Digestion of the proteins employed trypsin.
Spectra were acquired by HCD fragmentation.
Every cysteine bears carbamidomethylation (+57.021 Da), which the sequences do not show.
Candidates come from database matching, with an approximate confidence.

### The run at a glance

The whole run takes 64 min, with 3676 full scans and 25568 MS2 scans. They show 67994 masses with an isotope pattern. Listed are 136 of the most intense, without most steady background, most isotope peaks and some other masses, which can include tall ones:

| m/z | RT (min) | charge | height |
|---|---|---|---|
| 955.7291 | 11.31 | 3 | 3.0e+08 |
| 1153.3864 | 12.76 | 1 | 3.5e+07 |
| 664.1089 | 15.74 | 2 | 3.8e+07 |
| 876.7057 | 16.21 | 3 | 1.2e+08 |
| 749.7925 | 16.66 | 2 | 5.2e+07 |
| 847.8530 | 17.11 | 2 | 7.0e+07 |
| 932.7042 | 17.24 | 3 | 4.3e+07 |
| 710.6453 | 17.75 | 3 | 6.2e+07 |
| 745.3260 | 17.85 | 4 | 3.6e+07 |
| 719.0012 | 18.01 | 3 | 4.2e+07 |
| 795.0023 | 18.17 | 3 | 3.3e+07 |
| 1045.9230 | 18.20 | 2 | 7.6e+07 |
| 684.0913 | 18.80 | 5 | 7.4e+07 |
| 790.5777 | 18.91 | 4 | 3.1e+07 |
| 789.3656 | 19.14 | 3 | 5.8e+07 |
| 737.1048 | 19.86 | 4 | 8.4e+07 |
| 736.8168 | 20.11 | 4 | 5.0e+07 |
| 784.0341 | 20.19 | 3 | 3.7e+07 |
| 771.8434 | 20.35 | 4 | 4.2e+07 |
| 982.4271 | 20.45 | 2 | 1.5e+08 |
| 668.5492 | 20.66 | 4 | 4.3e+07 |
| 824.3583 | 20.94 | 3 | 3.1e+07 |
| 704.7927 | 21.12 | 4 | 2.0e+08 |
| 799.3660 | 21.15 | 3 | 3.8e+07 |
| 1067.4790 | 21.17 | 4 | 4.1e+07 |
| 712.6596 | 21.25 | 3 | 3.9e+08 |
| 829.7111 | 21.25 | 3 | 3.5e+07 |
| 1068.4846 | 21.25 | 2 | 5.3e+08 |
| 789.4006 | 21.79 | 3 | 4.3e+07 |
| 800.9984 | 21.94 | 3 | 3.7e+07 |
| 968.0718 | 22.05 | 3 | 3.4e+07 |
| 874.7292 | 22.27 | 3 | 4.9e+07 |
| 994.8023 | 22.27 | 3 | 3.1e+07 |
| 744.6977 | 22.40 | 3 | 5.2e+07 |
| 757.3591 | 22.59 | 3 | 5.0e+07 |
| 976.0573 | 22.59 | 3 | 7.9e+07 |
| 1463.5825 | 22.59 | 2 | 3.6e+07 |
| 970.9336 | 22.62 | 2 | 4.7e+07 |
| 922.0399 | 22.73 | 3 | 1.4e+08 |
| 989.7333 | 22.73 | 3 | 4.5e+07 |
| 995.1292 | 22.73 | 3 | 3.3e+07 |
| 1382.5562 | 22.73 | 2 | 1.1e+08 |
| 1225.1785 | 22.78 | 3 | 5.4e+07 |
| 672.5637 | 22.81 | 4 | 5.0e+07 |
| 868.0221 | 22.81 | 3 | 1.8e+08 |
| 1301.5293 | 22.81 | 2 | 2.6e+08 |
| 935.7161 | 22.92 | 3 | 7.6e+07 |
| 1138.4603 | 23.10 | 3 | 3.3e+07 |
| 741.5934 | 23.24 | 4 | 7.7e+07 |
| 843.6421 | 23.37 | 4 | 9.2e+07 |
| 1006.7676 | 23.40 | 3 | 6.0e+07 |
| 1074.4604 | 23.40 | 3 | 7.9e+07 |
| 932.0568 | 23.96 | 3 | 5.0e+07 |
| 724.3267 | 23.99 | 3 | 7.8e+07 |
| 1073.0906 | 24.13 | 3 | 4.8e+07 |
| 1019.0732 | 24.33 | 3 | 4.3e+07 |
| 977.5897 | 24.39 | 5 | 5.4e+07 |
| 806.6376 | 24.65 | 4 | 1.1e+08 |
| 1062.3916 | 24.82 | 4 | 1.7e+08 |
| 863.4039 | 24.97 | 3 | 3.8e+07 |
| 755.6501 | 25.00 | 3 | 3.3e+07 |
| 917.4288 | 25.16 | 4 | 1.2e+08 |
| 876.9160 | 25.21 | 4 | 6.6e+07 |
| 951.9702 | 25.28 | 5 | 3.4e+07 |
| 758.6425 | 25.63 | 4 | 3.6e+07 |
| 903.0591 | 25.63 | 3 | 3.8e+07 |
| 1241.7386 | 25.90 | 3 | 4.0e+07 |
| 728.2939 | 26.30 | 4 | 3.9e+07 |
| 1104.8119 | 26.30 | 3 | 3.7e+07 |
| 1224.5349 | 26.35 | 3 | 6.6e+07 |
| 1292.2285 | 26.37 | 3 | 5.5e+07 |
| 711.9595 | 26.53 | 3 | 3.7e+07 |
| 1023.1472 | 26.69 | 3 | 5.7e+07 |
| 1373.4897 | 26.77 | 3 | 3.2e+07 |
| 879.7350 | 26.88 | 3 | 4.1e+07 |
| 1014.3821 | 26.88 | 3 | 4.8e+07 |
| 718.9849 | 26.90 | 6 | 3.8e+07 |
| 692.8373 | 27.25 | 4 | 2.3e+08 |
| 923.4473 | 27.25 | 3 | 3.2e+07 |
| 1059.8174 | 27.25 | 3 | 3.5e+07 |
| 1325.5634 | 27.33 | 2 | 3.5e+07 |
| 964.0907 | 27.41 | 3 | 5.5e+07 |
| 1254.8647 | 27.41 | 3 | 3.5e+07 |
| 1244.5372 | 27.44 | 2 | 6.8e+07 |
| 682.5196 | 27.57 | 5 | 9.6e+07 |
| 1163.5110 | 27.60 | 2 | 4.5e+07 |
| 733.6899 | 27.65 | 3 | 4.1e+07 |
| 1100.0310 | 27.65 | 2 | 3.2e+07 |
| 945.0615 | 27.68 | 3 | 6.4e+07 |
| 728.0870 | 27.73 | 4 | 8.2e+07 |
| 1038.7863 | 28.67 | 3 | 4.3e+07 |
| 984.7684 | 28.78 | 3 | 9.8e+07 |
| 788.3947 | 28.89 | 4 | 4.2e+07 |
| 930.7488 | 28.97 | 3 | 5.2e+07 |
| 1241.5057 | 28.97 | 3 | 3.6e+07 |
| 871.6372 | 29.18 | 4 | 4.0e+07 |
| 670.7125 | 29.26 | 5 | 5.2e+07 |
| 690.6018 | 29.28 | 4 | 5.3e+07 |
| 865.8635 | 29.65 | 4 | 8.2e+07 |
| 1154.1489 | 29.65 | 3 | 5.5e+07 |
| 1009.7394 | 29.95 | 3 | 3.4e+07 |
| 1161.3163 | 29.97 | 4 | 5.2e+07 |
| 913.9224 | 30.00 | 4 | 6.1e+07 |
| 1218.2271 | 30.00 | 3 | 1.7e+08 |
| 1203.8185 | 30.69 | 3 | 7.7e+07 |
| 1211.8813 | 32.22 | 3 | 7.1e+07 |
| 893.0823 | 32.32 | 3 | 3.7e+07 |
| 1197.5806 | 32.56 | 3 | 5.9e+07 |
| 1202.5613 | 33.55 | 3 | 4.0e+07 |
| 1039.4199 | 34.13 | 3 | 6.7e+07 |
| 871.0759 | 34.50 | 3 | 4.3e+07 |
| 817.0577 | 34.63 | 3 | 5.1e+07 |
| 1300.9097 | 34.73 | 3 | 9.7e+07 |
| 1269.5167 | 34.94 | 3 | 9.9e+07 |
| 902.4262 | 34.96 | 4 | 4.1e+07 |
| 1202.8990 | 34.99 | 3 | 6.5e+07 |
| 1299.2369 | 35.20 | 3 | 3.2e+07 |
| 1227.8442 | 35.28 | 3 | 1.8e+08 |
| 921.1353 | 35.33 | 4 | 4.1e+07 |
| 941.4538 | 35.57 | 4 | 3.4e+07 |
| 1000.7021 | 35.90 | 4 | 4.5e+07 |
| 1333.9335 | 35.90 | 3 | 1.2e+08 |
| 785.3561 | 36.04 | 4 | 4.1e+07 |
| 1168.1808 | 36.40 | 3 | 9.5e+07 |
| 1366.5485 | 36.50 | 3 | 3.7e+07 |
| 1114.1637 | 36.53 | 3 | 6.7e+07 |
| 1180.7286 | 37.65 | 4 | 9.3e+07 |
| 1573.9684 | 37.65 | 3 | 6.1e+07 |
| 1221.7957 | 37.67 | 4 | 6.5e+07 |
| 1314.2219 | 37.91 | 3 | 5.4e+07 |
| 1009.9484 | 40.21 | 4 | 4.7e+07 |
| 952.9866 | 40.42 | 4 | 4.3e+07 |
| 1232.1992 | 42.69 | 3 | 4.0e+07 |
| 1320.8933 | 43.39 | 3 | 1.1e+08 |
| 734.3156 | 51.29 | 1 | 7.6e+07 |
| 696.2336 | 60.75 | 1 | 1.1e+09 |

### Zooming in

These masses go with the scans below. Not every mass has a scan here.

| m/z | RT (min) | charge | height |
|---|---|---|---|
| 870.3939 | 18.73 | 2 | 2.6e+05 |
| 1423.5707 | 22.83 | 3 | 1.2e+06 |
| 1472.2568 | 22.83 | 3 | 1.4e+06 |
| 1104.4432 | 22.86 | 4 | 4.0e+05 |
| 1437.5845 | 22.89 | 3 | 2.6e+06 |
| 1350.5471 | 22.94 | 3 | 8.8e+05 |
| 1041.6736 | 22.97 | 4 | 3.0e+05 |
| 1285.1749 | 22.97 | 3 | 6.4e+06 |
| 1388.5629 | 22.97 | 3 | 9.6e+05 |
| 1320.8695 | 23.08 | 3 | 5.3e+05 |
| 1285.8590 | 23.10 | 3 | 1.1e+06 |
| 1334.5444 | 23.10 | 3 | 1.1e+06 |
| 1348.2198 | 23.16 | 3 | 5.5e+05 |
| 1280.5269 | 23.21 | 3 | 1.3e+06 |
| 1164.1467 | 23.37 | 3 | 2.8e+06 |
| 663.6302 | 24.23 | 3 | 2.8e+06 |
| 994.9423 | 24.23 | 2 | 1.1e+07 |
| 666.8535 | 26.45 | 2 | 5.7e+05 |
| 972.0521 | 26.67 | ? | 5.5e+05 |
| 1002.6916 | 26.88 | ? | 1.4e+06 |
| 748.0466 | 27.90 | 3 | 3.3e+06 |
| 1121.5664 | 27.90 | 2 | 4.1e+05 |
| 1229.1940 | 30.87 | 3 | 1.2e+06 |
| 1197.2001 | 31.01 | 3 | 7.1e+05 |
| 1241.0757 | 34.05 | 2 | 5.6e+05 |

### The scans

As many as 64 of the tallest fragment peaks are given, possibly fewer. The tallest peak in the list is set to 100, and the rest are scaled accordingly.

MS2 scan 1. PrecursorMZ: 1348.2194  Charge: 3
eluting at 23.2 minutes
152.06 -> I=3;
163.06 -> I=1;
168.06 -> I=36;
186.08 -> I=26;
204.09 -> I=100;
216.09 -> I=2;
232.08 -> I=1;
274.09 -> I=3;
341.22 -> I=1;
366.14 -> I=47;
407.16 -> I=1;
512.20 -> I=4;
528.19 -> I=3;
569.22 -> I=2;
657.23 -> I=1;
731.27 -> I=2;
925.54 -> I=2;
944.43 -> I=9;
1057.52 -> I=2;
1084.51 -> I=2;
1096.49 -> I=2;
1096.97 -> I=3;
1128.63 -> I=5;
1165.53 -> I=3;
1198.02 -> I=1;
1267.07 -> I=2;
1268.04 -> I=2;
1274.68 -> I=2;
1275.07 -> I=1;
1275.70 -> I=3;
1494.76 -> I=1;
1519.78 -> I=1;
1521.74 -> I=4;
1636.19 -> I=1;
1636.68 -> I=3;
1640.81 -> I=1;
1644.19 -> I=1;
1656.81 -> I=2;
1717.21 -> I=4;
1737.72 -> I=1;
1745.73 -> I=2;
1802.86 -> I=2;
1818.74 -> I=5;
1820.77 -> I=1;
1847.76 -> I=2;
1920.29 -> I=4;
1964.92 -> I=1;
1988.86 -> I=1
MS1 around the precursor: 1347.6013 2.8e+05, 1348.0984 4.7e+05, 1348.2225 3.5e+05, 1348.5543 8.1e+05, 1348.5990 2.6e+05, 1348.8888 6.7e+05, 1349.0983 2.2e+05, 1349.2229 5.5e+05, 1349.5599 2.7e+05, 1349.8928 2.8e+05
Proposed peptide: no confident match

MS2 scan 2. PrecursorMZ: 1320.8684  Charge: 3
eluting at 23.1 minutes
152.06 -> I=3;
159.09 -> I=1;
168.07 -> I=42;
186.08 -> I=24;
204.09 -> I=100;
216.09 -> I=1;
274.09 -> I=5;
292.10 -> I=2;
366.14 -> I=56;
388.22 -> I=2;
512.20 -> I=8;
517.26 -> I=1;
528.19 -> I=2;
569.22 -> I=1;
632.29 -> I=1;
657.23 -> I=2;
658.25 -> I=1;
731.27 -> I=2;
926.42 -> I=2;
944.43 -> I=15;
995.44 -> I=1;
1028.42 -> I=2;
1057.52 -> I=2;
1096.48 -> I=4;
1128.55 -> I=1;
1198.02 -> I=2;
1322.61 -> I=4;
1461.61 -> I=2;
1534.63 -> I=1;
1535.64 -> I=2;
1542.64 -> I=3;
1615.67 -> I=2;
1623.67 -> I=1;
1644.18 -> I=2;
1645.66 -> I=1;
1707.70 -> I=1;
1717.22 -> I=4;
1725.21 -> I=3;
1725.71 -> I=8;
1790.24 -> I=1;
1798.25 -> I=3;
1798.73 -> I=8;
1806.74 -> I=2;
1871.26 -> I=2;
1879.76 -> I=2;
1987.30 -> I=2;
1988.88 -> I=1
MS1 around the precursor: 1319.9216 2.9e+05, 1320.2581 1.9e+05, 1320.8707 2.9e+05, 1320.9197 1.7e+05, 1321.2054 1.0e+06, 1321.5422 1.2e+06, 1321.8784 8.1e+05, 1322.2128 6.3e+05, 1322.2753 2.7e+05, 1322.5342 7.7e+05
Proposed peptide: WNNTGCQALPSQDEGPSK, glycosylated (about 1972 Da of glycan, composition uncertain) 0.90
Peak assignments: 388.22 is y4 | 517.26 is y5 | 632.29 is y6 | 944.43 is y9 | 1057.52 is y10 | 1128.55 is y11 | 926.42 is y9-H2O | 1028.42 is b9-NH3 | 168.07 is HexNAc-2H2O | 186.08 is HexNAc-H2O | 204.09 is HexNAc | 366.14 is HexHexNAc | 512.20 is HexHexNAcFuc | 528.19 is Hex2HexNAc | 1096.48 is Y1 2+ | 1198.02 is Y2 2+ | 1988.88 is Y0 | 159.09 is W immonium

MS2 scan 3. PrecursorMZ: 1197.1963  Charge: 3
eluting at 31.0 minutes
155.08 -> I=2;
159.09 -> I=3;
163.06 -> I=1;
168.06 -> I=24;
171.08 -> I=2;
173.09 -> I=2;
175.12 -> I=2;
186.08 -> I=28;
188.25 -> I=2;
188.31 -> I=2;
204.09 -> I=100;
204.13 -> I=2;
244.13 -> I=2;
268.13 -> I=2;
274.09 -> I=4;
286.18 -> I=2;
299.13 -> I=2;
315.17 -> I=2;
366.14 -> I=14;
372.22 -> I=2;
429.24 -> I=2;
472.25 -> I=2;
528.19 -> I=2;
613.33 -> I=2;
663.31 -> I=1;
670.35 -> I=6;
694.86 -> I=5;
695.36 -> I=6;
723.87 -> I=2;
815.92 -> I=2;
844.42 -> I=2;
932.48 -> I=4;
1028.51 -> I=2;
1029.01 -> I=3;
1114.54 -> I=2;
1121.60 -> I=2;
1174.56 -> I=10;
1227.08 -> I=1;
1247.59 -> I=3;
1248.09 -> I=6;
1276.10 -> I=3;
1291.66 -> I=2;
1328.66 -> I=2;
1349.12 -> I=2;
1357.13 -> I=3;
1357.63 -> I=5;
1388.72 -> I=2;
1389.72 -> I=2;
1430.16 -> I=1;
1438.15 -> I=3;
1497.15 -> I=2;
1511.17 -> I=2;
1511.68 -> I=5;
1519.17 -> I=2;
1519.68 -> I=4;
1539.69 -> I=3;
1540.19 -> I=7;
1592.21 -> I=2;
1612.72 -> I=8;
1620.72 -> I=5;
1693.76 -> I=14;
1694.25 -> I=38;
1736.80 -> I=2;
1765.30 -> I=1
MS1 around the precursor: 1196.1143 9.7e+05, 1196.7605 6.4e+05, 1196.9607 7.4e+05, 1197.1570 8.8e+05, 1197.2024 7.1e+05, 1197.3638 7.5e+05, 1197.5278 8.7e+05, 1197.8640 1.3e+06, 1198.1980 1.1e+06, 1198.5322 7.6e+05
Proposed peptide: TALWVATDHNMDNTSTVLR with an N-glycan of about 1445 Da, composition not settled 0.90
Peak assignments: 175.12 is y1 | 173.09 is b2 | 286.18 is b3 | 472.25 is b4 | 155.08 is b2-H2O | 168.06 is HexNAc-2H2O | 186.08 is HexNAc-H2O | 204.09 is HexNAc | 366.14 is HexHexNAc | 528.19 is Hex2HexNAc | 1174.56 is Y1 2+ | 1247.59 is Y1+Fuc 2+ | 1276.10 is Y2 2+ | 1349.12 is Y2+Fuc 2+ | 1357.13 is Y3 2+ | 1438.15 is Y4 2+ | 1519.17 is Y5 2+ | 159.09 is W immonium | 1248.09 is Y1+Fuc 2+ isotope | 1357.63 is Y3 2+ isotope | 1519.68 is Y5 2+ isotope

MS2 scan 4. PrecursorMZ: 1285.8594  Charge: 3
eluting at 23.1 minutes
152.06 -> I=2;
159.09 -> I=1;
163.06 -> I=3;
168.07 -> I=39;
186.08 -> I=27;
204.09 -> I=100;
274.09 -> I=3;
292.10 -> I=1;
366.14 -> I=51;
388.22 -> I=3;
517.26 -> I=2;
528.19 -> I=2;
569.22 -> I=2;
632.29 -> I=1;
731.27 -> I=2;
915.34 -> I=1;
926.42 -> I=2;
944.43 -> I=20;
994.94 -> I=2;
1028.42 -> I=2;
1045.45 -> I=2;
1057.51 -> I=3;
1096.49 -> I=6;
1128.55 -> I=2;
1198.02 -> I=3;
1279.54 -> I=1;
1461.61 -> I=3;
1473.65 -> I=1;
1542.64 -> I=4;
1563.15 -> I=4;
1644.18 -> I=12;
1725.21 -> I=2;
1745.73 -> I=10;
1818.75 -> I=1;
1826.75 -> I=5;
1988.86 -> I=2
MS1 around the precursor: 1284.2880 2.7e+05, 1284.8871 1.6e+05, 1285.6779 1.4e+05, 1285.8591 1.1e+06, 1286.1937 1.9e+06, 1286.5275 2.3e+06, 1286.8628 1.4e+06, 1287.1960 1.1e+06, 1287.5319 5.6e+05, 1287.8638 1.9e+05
Proposed peptide: WNNTGCQALPSQDEGPSK with an N-glycan of about 1867 Da, composition not settled 0.90
Peak assignments: 388.22 is y4 | 517.26 is y5 | 632.29 is y6 | 944.43 is y9 | 1057.51 is y10 | 1128.55 is y11 | 1473.65 is y14 | 1045.45 is b9 | 926.42 is y9-H2O | 915.34 is b8-NH3 | 1028.42 is b9-NH3 | 168.07 is HexNAc-2H2O | 186.08 is HexNAc-H2O | 204.09 is HexNAc | 366.14 is HexHexNAc | 528.19 is Hex2HexNAc | 994.94 is Y0 2+ | 1096.49 is Y1 2+ | 1198.02 is Y2 2+ | 1988.86 is Y0 | 159.09 is W immonium

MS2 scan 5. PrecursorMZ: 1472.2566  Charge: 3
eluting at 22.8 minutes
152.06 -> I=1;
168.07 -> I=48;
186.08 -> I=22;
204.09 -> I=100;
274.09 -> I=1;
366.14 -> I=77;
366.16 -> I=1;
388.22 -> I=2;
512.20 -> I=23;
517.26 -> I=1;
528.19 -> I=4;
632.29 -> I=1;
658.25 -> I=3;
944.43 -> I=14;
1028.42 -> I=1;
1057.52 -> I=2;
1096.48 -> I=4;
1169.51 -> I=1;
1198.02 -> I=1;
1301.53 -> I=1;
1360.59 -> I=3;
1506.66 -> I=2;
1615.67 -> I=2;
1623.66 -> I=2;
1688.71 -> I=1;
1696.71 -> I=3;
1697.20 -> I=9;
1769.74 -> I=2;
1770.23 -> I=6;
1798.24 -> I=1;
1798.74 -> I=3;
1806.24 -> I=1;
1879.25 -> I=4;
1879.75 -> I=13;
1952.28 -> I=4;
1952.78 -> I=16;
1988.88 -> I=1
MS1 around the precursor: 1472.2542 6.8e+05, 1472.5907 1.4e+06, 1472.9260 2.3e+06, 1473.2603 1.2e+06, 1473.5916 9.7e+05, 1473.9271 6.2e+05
Proposed peptide: WNNTGCQALPSQDEGPSK, glycosylated (about 2426 Da of glycan, composition uncertain) 0.90
Peak assignments: 388.22 is y4 | 517.26 is y5 | 632.29 is y6 | 944.43 is y9 | 1057.52 is y10 | 1028.42 is b9-NH3 | 168.07 is HexNAc-2H2O | 186.08 is HexNAc-H2O | 204.09 is HexNAc | 366.14 is HexHexNAc | 512.20 is HexHexNAcFuc | 528.19 is Hex2HexNAc | 1096.48 is Y1 2+ | 1169.51 is Y1+Fuc 2+ | 1198.02 is Y2 2+ | 1988.88 is Y0

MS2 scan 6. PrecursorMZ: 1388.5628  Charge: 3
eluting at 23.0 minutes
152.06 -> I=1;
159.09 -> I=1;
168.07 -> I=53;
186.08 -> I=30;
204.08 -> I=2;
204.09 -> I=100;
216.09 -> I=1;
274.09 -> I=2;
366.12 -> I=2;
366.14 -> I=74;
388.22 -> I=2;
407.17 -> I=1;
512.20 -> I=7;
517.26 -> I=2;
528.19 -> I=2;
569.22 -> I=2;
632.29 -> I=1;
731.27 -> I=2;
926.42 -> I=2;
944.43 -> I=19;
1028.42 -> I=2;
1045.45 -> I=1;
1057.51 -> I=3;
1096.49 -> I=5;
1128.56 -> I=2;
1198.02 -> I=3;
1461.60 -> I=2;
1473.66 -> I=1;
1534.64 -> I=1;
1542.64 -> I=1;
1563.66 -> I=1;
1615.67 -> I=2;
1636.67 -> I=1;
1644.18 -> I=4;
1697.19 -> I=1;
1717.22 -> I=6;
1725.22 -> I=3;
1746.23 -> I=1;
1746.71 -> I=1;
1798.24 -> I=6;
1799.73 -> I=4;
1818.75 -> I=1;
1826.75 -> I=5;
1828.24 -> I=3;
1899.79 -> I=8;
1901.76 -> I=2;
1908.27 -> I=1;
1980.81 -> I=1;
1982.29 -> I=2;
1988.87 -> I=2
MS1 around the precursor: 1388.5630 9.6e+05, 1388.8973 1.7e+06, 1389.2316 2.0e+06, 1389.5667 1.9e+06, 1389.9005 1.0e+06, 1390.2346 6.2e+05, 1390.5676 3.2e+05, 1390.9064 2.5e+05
Proposed peptide: WN[Glycan:HexNAc6Hex5Fuc1]NTGCQALPSQDEGPSK 0.90
Peak assignments: 388.22 is y4 | 517.26 is y5 | 632.29 is y6 | 944.43 is y9 | 1057.51 is y10 | 1128.56 is y11 | 1473.66 is y14 | 1045.45 is b9 | 926.42 is y9-H2O | 1028.42 is b9-NH3 | 168.07 is HexNAc-2H2O | 186.08 is HexNAc-H2O | 204.09 is HexNAc | 366.14 is HexHexNAc | 512.20 is HexHexNAcFuc | 528.19 is Hex2HexNAc | 1096.49 is Y1 2+ | 1198.02 is Y2 2+ | 1988.87 is Y0 | 159.09 is W immonium

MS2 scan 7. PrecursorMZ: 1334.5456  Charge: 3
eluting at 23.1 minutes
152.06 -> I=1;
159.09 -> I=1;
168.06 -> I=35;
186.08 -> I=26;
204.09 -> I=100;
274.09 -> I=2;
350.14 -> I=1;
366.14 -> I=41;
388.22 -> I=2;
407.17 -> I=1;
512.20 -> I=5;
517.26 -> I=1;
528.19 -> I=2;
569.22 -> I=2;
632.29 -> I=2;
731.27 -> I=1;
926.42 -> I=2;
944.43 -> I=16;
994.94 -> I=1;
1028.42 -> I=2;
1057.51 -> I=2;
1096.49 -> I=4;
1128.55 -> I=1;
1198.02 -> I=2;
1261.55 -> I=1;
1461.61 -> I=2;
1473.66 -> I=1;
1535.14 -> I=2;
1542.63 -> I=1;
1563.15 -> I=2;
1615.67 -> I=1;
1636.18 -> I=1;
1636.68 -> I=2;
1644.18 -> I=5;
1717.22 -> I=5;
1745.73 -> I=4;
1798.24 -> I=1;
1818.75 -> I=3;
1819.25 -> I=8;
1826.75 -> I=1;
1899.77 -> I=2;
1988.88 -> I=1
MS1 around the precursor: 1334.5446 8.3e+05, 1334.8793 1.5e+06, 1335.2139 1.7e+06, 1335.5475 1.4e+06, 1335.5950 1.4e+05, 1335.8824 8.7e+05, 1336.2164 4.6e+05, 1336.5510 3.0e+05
Proposed peptide: WN[Glycan:HexNAc6Hex4Fuc1]NTGCQALPSQDEGPSK 0.90
Peak assignments: 388.22 is y4 | 517.26 is y5 | 632.29 is y6 | 944.43 is y9 | 1057.51 is y10 | 1128.55 is y11 | 1473.66 is y14 | 926.42 is y9-H2O | 1028.42 is b9-NH3 | 168.06 is HexNAc-2H2O | 186.08 is HexNAc-H2O | 204.09 is HexNAc | 366.14 is HexHexNAc | 512.20 is HexHexNAcFuc | 528.19 is Hex2HexNAc | 994.94 is Y0 2+ | 1198.02 is Y2 2+ | 1988.88 is Y0 | 159.09 is W immonium

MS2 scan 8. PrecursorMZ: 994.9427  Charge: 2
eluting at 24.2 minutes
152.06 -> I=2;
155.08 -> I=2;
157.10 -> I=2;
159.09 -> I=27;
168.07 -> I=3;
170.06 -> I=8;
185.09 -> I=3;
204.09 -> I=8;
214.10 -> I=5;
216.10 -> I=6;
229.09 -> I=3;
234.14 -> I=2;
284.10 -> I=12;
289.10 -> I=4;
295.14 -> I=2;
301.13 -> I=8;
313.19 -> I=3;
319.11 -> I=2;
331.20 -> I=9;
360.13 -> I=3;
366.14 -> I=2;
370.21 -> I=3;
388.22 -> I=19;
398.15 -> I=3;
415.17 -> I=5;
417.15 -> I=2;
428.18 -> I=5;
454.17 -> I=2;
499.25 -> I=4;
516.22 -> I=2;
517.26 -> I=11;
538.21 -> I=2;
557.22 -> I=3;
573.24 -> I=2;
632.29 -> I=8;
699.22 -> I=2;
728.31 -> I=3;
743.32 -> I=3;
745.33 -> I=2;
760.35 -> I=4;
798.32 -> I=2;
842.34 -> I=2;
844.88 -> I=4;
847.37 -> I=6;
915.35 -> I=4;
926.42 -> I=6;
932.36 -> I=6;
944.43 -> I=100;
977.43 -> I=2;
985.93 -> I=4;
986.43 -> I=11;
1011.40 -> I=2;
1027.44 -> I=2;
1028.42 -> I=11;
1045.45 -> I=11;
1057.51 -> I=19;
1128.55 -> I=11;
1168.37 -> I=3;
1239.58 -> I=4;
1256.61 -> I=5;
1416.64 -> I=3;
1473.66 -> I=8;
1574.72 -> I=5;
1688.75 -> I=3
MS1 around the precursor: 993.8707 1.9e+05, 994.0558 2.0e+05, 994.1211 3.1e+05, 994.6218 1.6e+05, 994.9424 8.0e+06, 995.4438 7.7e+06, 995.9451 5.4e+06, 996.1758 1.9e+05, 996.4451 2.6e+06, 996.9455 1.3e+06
Proposed peptide: WNNTGCQALPSQDEGPSK 0.99
Peak assignments: 234.14 is y2 | 331.20 is y3 | 388.22 is y4 | 517.26 is y5 | 632.29 is y6 | 760.35 is y7 | 847.37 is y8 | 944.43 is y9 | 1057.51 is y10 | 1128.55 is y11 | 1256.61 is y12 | 1416.64 is y13 | 1473.66 is y14 | 1574.72 is y15 | 1688.75 is y16 | 844.88 is y16 2+ | 301.13 is b2 | 415.17 is b3 | 516.22 is b4 | 573.24 is b5 | 932.36 is b8 | 1045.45 is b9 | 313.19 is y3-H2O | 370.21 is y4-H2O | 499.25 is y5-H2O | 743.32 is y7-NH3 | 926.42 is y9-H2O | 1239.58 is y12-NH3 | 284.10 is b2-NH3 | 398.15 is b3-NH3 | 915.35 is b8-NH3 | 1027.44 is b9-H2O | 1028.42 is b9-NH3 | 985.93 is precursor-H2O 2+ | 986.43 is precursor-NH3 2+ | 155.08 is int GP | 157.10 is int PS-CO | 185.09 is int PS | 216.10 is int NT | 229.09 is int NN | 289.10 is int CQ | 319.11 is int TGC | 360.13 is int CQA | 417.15 is int GCQA | 428.18 is int PSQD | 557.22 is int PSQDE | 159.09 is W immonium

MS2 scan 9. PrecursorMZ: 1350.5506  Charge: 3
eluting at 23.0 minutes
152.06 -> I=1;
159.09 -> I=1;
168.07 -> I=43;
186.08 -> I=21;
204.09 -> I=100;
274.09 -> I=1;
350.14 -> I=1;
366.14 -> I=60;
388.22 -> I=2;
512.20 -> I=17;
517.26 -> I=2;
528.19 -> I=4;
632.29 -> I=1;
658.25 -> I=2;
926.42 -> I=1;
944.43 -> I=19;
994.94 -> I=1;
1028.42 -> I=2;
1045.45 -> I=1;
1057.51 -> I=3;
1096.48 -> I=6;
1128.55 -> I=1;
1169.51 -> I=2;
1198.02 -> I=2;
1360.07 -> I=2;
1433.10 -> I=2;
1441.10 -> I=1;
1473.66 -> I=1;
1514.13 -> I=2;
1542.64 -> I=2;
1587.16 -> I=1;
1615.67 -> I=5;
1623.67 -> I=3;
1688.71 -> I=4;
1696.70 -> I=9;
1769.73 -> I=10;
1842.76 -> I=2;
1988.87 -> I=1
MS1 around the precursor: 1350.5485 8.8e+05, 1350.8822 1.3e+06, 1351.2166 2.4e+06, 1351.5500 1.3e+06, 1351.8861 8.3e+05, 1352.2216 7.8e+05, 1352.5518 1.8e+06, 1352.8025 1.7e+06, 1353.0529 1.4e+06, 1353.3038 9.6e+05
Proposed peptide: WNNTGCQALPSQDEGPSK with an N-glycan of about 2061 Da, composition not settled 0.90
Peak assignments: 388.22 is y4 | 517.26 is y5 | 632.29 is y6 | 944.43 is y9 | 1057.51 is y10 | 1128.55 is y11 | 1473.66 is y14 | 1045.45 is b9 | 1842.76 is b17 | 926.42 is y9-H2O | 1028.42 is b9-NH3 | 168.07 is HexNAc-2H2O | 186.08 is HexNAc-H2O | 204.09 is HexNAc | 366.14 is HexHexNAc | 512.20 is HexHexNAcFuc | 528.19 is Hex2HexNAc | 994.94 is Y0 2+ | 1096.48 is Y1 2+ | 1169.51 is Y1+Fuc 2+ | 1198.02 is Y2 2+ | 1360.07 is Y4 2+ | 1441.10 is Y5 2+ | 1988.87 is Y0 | 159.09 is W immonium

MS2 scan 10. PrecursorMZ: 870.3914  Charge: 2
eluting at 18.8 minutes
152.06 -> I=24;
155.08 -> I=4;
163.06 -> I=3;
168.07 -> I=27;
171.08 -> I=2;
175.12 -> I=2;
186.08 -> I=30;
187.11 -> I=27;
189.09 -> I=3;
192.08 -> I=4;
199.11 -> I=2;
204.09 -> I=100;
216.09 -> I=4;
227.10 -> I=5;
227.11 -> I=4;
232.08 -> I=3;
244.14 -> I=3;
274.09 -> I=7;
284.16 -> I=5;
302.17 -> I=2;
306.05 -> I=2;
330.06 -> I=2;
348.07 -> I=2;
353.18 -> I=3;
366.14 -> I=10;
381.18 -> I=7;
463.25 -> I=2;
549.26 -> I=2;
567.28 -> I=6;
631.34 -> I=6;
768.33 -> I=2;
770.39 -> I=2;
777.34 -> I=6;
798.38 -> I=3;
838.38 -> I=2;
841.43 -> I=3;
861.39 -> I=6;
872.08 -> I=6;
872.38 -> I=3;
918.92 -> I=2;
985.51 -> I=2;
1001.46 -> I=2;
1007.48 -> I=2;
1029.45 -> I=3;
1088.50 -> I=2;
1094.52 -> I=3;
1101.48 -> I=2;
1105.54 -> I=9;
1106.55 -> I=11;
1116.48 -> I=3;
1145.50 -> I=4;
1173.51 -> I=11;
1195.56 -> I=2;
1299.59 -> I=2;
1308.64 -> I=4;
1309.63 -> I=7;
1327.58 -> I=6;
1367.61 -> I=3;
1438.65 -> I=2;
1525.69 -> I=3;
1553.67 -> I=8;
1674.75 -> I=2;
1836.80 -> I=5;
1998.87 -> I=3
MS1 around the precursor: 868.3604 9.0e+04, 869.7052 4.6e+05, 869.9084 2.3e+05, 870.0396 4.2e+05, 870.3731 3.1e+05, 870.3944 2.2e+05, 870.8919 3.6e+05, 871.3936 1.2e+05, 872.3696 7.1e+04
Proposed peptide: SRPNASGGAACSGPGPEPA 0.90
Peak assignments: 187.11 is y2 | 567.28 is y6 | 244.14 is b2 | 798.38 is b9 | 1029.45 is b11 | 1116.48 is b12 | 1173.51 is b13 | 1327.58 is b15 | 1553.67 is b17 | 777.34 is b17 2+ | 227.11 is b2-NH3 | 768.33 is b17-H2O 2+ | 770.39 is a9 | 1001.46 is a11 | 1145.50 is a13 | 1299.59 is a15 | 1525.69 is a17 | 861.39 is precursor-H2O 2+ | 381.18 is int PGPE

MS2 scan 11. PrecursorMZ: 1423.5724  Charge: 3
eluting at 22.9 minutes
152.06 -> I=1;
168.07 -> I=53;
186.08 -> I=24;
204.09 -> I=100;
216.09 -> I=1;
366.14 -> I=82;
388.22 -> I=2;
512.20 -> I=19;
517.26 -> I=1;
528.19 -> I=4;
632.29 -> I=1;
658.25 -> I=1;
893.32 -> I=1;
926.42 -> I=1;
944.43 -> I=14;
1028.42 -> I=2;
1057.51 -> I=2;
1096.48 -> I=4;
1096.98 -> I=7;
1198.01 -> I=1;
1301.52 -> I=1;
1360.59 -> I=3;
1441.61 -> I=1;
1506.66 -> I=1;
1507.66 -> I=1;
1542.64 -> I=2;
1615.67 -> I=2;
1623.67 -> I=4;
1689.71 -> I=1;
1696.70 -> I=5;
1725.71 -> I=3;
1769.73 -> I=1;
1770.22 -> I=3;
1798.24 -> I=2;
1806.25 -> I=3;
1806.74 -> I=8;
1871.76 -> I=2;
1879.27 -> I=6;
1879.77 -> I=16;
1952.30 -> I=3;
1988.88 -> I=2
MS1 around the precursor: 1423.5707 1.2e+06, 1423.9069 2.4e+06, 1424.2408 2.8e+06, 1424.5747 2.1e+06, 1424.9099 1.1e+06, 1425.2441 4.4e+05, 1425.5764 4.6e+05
Proposed peptide: WNNTGCQALPSQDEGPSK with an N-glycan of about 2280 Da, composition not settled 0.90
Peak assignments: 388.22 is y4 | 517.26 is y5 | 632.29 is y6 | 944.43 is y9 | 1057.51 is y10 | 926.42 is y9-H2O | 1028.42 is b9-NH3 | 168.07 is HexNAc-2H2O | 186.08 is HexNAc-H2O | 204.09 is HexNAc | 366.14 is HexHexNAc | 512.20 is HexHexNAcFuc | 528.19 is Hex2HexNAc | 1096.48 is Y1 2+ | 1198.01 is Y2 2+ | 1988.88 is Y0 | 1096.98 is Y1 2+ isotope

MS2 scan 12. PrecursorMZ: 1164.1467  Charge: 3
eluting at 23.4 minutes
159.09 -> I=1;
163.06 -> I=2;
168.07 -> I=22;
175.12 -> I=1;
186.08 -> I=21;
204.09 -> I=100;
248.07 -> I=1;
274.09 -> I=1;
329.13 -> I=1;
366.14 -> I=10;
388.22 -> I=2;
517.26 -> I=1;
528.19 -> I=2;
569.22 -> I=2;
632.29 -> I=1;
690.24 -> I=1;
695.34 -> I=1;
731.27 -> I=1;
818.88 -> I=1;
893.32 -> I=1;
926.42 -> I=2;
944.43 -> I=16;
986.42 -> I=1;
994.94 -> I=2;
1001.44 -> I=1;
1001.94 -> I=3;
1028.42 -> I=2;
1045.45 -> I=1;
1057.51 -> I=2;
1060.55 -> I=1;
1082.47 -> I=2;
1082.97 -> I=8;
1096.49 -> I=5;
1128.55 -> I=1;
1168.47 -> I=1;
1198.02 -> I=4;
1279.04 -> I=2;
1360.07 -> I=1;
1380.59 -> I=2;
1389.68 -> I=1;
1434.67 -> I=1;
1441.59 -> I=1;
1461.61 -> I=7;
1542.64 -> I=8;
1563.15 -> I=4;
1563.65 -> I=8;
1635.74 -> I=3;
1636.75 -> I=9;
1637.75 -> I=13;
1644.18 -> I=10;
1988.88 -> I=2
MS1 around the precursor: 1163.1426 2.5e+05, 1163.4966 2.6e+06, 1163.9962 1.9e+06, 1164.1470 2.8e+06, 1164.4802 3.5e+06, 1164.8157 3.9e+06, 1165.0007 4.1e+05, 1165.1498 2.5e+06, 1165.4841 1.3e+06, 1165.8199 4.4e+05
Proposed peptide: WN[Glycan:HexNAc5Hex3]NTGCQALPSQDEGPSK 0.90
Peak assignments: 388.22 is y4 | 517.26 is y5 | 632.29 is y6 | 944.43 is y9 | 1057.51 is y10 | 1128.55 is y11 | 1045.45 is b9 | 926.42 is y9-H2O | 1028.42 is b9-NH3 | 168.07 is HexNAc-2H2O | 186.08 is HexNAc-H2O | 204.09 is HexNAc | 366.14 is HexHexNAc | 528.19 is Hex2HexNAc | 994.94 is Y0 2+ | 1096.49 is Y1 2+ | 1198.02 is Y2 2+ | 1279.04 is Y3 2+ | 1360.07 is Y4 2+ | 1988.88 is Y0 | 159.09 is W immonium

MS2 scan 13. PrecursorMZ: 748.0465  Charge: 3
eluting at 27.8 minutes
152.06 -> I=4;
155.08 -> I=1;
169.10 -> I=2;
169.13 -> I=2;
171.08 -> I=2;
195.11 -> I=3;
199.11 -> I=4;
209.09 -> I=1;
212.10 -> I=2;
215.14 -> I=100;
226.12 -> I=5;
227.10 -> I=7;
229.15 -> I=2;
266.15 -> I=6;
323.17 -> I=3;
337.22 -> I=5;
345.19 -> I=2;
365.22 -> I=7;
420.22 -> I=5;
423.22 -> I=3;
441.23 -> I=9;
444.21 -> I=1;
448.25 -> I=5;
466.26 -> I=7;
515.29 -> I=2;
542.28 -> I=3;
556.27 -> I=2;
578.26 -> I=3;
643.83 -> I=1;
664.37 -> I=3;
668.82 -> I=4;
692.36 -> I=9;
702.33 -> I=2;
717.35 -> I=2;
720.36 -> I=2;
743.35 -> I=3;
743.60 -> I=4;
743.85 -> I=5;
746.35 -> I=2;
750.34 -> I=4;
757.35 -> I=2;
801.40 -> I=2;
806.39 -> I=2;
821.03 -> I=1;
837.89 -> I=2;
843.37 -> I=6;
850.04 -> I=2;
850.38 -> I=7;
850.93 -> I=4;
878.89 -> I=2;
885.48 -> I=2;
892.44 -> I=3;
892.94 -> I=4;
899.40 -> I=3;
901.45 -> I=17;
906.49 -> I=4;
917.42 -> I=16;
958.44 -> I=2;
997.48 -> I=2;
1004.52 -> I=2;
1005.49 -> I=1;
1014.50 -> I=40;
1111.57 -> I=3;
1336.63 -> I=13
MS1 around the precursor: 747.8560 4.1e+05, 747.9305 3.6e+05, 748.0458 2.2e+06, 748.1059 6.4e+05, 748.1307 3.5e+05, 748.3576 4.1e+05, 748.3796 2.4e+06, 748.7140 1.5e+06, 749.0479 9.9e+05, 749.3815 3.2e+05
Proposed peptide: GGPQPQHSQPPPQPPAVTPEPV 0.90
Peak assignments: 215.14 is y2 | 441.23 is y4 | 542.28 is y5 | 906.49 is y9 | 212.10 is b3 | 702.33 is b7 | 917.42 is b9 | 556.27 is b11 2+ | 1336.63 is b13 | 668.82 is b13 2+ | 717.35 is b14 2+ | 801.40 is b16 2+ | 850.93 is b17 2+ | 901.45 is b18 2+ | 1014.50 is b20 2+ | 423.22 is y4-H2O | 899.40 is b9-H2O | 892.44 is b18-H2O 2+ | 892.94 is b18-NH3 2+ | 1005.49 is b20-H2O 2+ | 155.08 is int GP | 169.10 is int PA | 195.11 is int PP | 199.11 is int TP | 209.09 is int PE-H2O | 226.12 is int PQ | 227.10 is int PE | 266.15 is int PPA | 323.17 is int PQP | 365.22 is int PPAV | 420.22 is int QPPP | 466.26 is int PPAVT | 578.26 is int PQHSQ

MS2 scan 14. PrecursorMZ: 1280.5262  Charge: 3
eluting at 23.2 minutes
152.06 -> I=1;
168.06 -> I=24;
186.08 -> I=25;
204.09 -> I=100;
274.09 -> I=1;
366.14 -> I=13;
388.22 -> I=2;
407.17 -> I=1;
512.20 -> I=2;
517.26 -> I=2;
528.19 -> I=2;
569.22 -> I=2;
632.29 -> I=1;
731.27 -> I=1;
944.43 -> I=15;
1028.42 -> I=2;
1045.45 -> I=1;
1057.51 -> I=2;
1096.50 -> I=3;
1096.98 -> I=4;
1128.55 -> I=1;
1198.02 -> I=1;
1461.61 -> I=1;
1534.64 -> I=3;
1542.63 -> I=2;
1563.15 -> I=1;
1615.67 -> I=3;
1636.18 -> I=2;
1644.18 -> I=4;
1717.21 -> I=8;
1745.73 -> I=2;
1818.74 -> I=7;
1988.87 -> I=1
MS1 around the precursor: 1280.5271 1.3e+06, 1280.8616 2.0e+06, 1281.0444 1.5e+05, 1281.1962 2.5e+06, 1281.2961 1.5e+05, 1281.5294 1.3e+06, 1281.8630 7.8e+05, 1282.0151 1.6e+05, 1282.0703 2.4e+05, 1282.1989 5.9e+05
Proposed peptide: WN[Glycan:HexNAc6Hex3Fuc1]NTGCQALPSQDEGPSK 0.90
Peak assignments: 388.22 is y4 | 517.26 is y5 | 632.29 is y6 | 944.43 is y9 | 1057.51 is y10 | 1128.55 is y11 | 1045.45 is b9 | 1028.42 is b9-NH3 | 168.06 is HexNAc-2H2O | 186.08 is HexNAc-H2O | 204.09 is HexNAc | 366.14 is HexHexNAc | 512.20 is HexHexNAcFuc | 528.19 is Hex2HexNAc | 1198.02 is Y2 2+ | 1988.87 is Y0

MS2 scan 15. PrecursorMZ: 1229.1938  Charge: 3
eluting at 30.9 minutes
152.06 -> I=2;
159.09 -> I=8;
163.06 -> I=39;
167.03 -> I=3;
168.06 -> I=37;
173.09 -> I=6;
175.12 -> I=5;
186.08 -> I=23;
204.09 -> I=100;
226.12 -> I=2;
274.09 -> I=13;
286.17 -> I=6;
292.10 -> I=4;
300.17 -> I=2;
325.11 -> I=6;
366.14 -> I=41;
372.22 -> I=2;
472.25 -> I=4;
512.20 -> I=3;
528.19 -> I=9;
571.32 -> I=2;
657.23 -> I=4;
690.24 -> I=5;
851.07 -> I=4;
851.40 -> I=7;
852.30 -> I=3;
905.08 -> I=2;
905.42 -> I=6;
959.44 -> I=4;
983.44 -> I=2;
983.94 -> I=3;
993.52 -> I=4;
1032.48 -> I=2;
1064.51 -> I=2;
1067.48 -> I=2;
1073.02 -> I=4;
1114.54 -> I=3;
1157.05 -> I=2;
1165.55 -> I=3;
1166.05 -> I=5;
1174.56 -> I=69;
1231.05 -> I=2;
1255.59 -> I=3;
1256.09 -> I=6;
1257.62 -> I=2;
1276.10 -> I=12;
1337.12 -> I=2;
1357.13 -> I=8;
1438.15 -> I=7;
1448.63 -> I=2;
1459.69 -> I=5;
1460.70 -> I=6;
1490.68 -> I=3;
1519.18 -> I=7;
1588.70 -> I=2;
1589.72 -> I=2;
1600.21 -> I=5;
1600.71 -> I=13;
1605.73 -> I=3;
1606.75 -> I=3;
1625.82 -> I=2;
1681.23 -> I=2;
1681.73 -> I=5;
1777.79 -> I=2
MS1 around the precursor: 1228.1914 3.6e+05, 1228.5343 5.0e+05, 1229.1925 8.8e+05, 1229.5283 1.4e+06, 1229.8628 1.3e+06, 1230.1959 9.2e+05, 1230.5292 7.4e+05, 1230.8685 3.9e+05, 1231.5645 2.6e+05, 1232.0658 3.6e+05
Proposed peptide: TALWVATDHNMDNTSTVLR, glycosylated (about 1541 Da of glycan, composition uncertain) 0.90
Peak assignments: 175.12 is y1 | 173.09 is b2 | 286.17 is b3 | 472.25 is b4 | 571.32 is b5 | 168.06 is HexNAc-2H2O | 186.08 is HexNAc-H2O | 204.09 is HexNAc | 366.14 is HexHexNAc | 528.19 is Hex2HexNAc | 851.07 is Y2 3+ | 905.08 is Y3 3+ | 1073.02 is Y0 2+ | 1174.56 is Y1 2+ | 1276.10 is Y2 2+ | 1357.13 is Y3 2+ | 1438.15 is Y4 2+ | 1519.18 is Y5 2+ | 300.17 is int LW | 159.09 is W immonium | 851.40 is Y2 3+ isotope | 905.42 is Y3 3+ isotope

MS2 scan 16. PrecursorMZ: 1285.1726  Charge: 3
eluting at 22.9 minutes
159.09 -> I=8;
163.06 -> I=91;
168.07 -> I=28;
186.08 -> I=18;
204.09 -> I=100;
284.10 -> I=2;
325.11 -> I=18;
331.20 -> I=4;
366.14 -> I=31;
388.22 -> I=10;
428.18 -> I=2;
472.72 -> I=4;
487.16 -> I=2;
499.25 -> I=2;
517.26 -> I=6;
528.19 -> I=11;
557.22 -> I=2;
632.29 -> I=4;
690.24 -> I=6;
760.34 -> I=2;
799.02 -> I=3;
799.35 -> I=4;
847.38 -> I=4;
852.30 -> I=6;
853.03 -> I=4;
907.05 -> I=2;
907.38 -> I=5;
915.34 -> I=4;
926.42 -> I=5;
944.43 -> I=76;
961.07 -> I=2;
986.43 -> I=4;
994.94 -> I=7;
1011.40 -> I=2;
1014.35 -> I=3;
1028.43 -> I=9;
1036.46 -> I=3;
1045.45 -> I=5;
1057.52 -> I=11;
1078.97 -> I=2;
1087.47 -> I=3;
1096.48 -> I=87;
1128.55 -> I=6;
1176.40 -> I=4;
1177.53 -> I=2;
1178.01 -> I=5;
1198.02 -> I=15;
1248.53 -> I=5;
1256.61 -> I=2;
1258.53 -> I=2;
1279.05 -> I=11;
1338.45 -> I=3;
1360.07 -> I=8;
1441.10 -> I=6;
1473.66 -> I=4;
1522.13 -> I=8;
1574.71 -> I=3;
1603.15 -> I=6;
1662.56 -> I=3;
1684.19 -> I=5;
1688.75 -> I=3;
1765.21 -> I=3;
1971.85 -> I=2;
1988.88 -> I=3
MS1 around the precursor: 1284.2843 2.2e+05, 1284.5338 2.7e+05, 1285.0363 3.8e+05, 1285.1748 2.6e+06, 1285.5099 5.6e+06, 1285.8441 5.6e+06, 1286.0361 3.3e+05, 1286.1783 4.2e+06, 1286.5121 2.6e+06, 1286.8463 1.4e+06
Proposed peptide: WN[Glycan:HexNAc2Hex9]NTGCQALPSQDEGPSK 0.90
Peak assignments: 331.20 is y3 | 388.22 is y4 | 517.26 is y5 | 632.29 is y6 | 760.34 is y7 | 847.38 is y8 | 944.43 is y9 | 472.72 is y9 2+ | 1057.52 is y10 | 1128.55 is y11 | 1256.61 is y12 | 1473.66 is y14 | 1574.71 is y15 | 1688.75 is y16 | 1045.45 is b9 | 499.25 is y5-H2O | 926.42 is y9-H2O | 284.10 is b2-NH3 | 915.34 is b8-NH3 | 1028.43 is b9-NH3 | 168.07 is HexNAc-2H2O | 186.08 is HexNAc-H2O | 204.09 is HexNAc | 366.14 is HexHexNAc | 528.19 is Hex2HexNAc | 799.02 is Y2 3+ | 853.03 is Y3 3+ | 907.05 is Y4 3+ | 961.07 is Y5 3+ | 994.94 is Y0 2+ | 1096.48 is Y1 2+ | 1198.02 is Y2 2+ | 1279.05 is Y3 2+ | 1360.07 is Y4 2+ | 1441.10 is Y5 2+ | 1988.88 is Y0 | 428.18 is int PSQD | 557.22 is int PSQDE | 159.09 is W immonium | 799.35 is Y2 3+ isotope | 907.38 is Y4 3+ isotope

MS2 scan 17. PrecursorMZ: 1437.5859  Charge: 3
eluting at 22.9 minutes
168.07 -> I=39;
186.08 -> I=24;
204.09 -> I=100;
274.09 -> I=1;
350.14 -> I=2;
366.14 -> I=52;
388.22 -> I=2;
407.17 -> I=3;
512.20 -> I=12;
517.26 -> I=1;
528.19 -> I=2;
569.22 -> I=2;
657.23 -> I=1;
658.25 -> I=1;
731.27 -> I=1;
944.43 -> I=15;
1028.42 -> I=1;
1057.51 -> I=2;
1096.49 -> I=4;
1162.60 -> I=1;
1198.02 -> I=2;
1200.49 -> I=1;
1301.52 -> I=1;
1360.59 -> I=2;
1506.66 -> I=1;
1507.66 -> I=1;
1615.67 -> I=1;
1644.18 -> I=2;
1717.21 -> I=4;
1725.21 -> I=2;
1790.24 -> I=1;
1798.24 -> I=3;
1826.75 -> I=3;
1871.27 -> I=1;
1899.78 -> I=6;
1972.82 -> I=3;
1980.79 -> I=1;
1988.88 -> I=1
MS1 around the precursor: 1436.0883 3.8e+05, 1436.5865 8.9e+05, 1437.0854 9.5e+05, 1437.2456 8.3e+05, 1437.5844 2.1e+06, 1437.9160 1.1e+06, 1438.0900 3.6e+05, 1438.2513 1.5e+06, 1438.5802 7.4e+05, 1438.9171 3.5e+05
Proposed peptide: WNNTGCQALPSQDEGPSK with an N-glycan of about 2321 Da, composition not settled, taking the precursor as the M+1 isotope peak 0.90
Peak assignments: 388.22 is y4 | 517.26 is y5 | 944.43 is y9 | 1057.51 is y10 | 1028.42 is b9-NH3 | 168.07 is HexNAc-2H2O | 186.08 is HexNAc-H2O | 204.09 is HexNAc | 366.14 is HexHexNAc | 512.20 is HexHexNAcFuc | 528.19 is Hex2HexNAc | 1096.49 is Y1 2+ | 1198.02 is Y2 2+ | 1988.88 is Y0

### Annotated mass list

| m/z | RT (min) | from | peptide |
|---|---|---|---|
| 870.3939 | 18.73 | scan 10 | SRPNASGGAACSGPGPEPA |
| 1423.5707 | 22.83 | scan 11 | WNNTGCQALPSQDEGPSK carrying about 2280 Da of N-glycan of unsettled composition |
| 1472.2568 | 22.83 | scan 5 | WNNTGCQALPSQDEGPSK plus an N-glycan near 2426 Da; its composition is open |
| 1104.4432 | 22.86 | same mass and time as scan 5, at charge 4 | WNNTGCQALPSQDEGPSK carrying about 2426 Da of N-glycan of unsettled composition |
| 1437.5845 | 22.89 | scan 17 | WNNTGCQALPSQDEGPSK plus an N-glycan near 2321 Da; its composition is open, taking the precursor as the M+1 isotope peak |
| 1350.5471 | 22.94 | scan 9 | WNNTGCQALPSQDEGPSK plus an N-glycan near 2061 Da; its composition is open |
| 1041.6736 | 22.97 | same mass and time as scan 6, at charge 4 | WN[Glycan:HexNAc6Hex5Fuc1]NTGCQALPSQDEGPSK |
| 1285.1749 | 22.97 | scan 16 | WN[Glycan:HexNAc2Hex9]NTGCQALPSQDEGPSK |
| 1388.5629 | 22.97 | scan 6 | WN[Glycan:HexNAc6Hex5Fuc1]NTGCQALPSQDEGPSK |
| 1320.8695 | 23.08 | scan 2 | WNNTGCQALPSQDEGPSK with an N-glycan of about 1972 Da, composition not settled |
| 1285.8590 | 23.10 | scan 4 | WNNTGCQALPSQDEGPSK, glycosylated (about 1867 Da of glycan, composition uncertain) |
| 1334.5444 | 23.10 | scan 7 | WN[Glycan:HexNAc6Hex4Fuc1]NTGCQALPSQDEGPSK |
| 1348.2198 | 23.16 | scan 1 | unknown |
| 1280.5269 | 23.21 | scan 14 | WN[Glycan:HexNAc6Hex3Fuc1]NTGCQALPSQDEGPSK |
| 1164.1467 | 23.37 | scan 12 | WN[Glycan:HexNAc5Hex3]NTGCQALPSQDEGPSK |
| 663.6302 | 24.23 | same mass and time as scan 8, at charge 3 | WNNTGCQALPSQDEGPSK |
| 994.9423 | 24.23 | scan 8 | WNNTGCQALPSQDEGPSK |
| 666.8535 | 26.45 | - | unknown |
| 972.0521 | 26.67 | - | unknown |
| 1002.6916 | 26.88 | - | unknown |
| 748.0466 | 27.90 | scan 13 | GGPQPQHSQPPPQPPAVTPEPV |
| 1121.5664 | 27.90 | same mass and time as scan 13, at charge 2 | GGPQPQHSQPPPQPPAVTPEPV |
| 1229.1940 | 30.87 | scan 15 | TALWVATDHNMDNTSTVLR carrying about 1541 Da of N-glycan of unsettled composition |
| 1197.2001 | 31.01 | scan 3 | TALWVATDHNMDNTSTVLR plus an N-glycan near 1445 Da; its composition is open |
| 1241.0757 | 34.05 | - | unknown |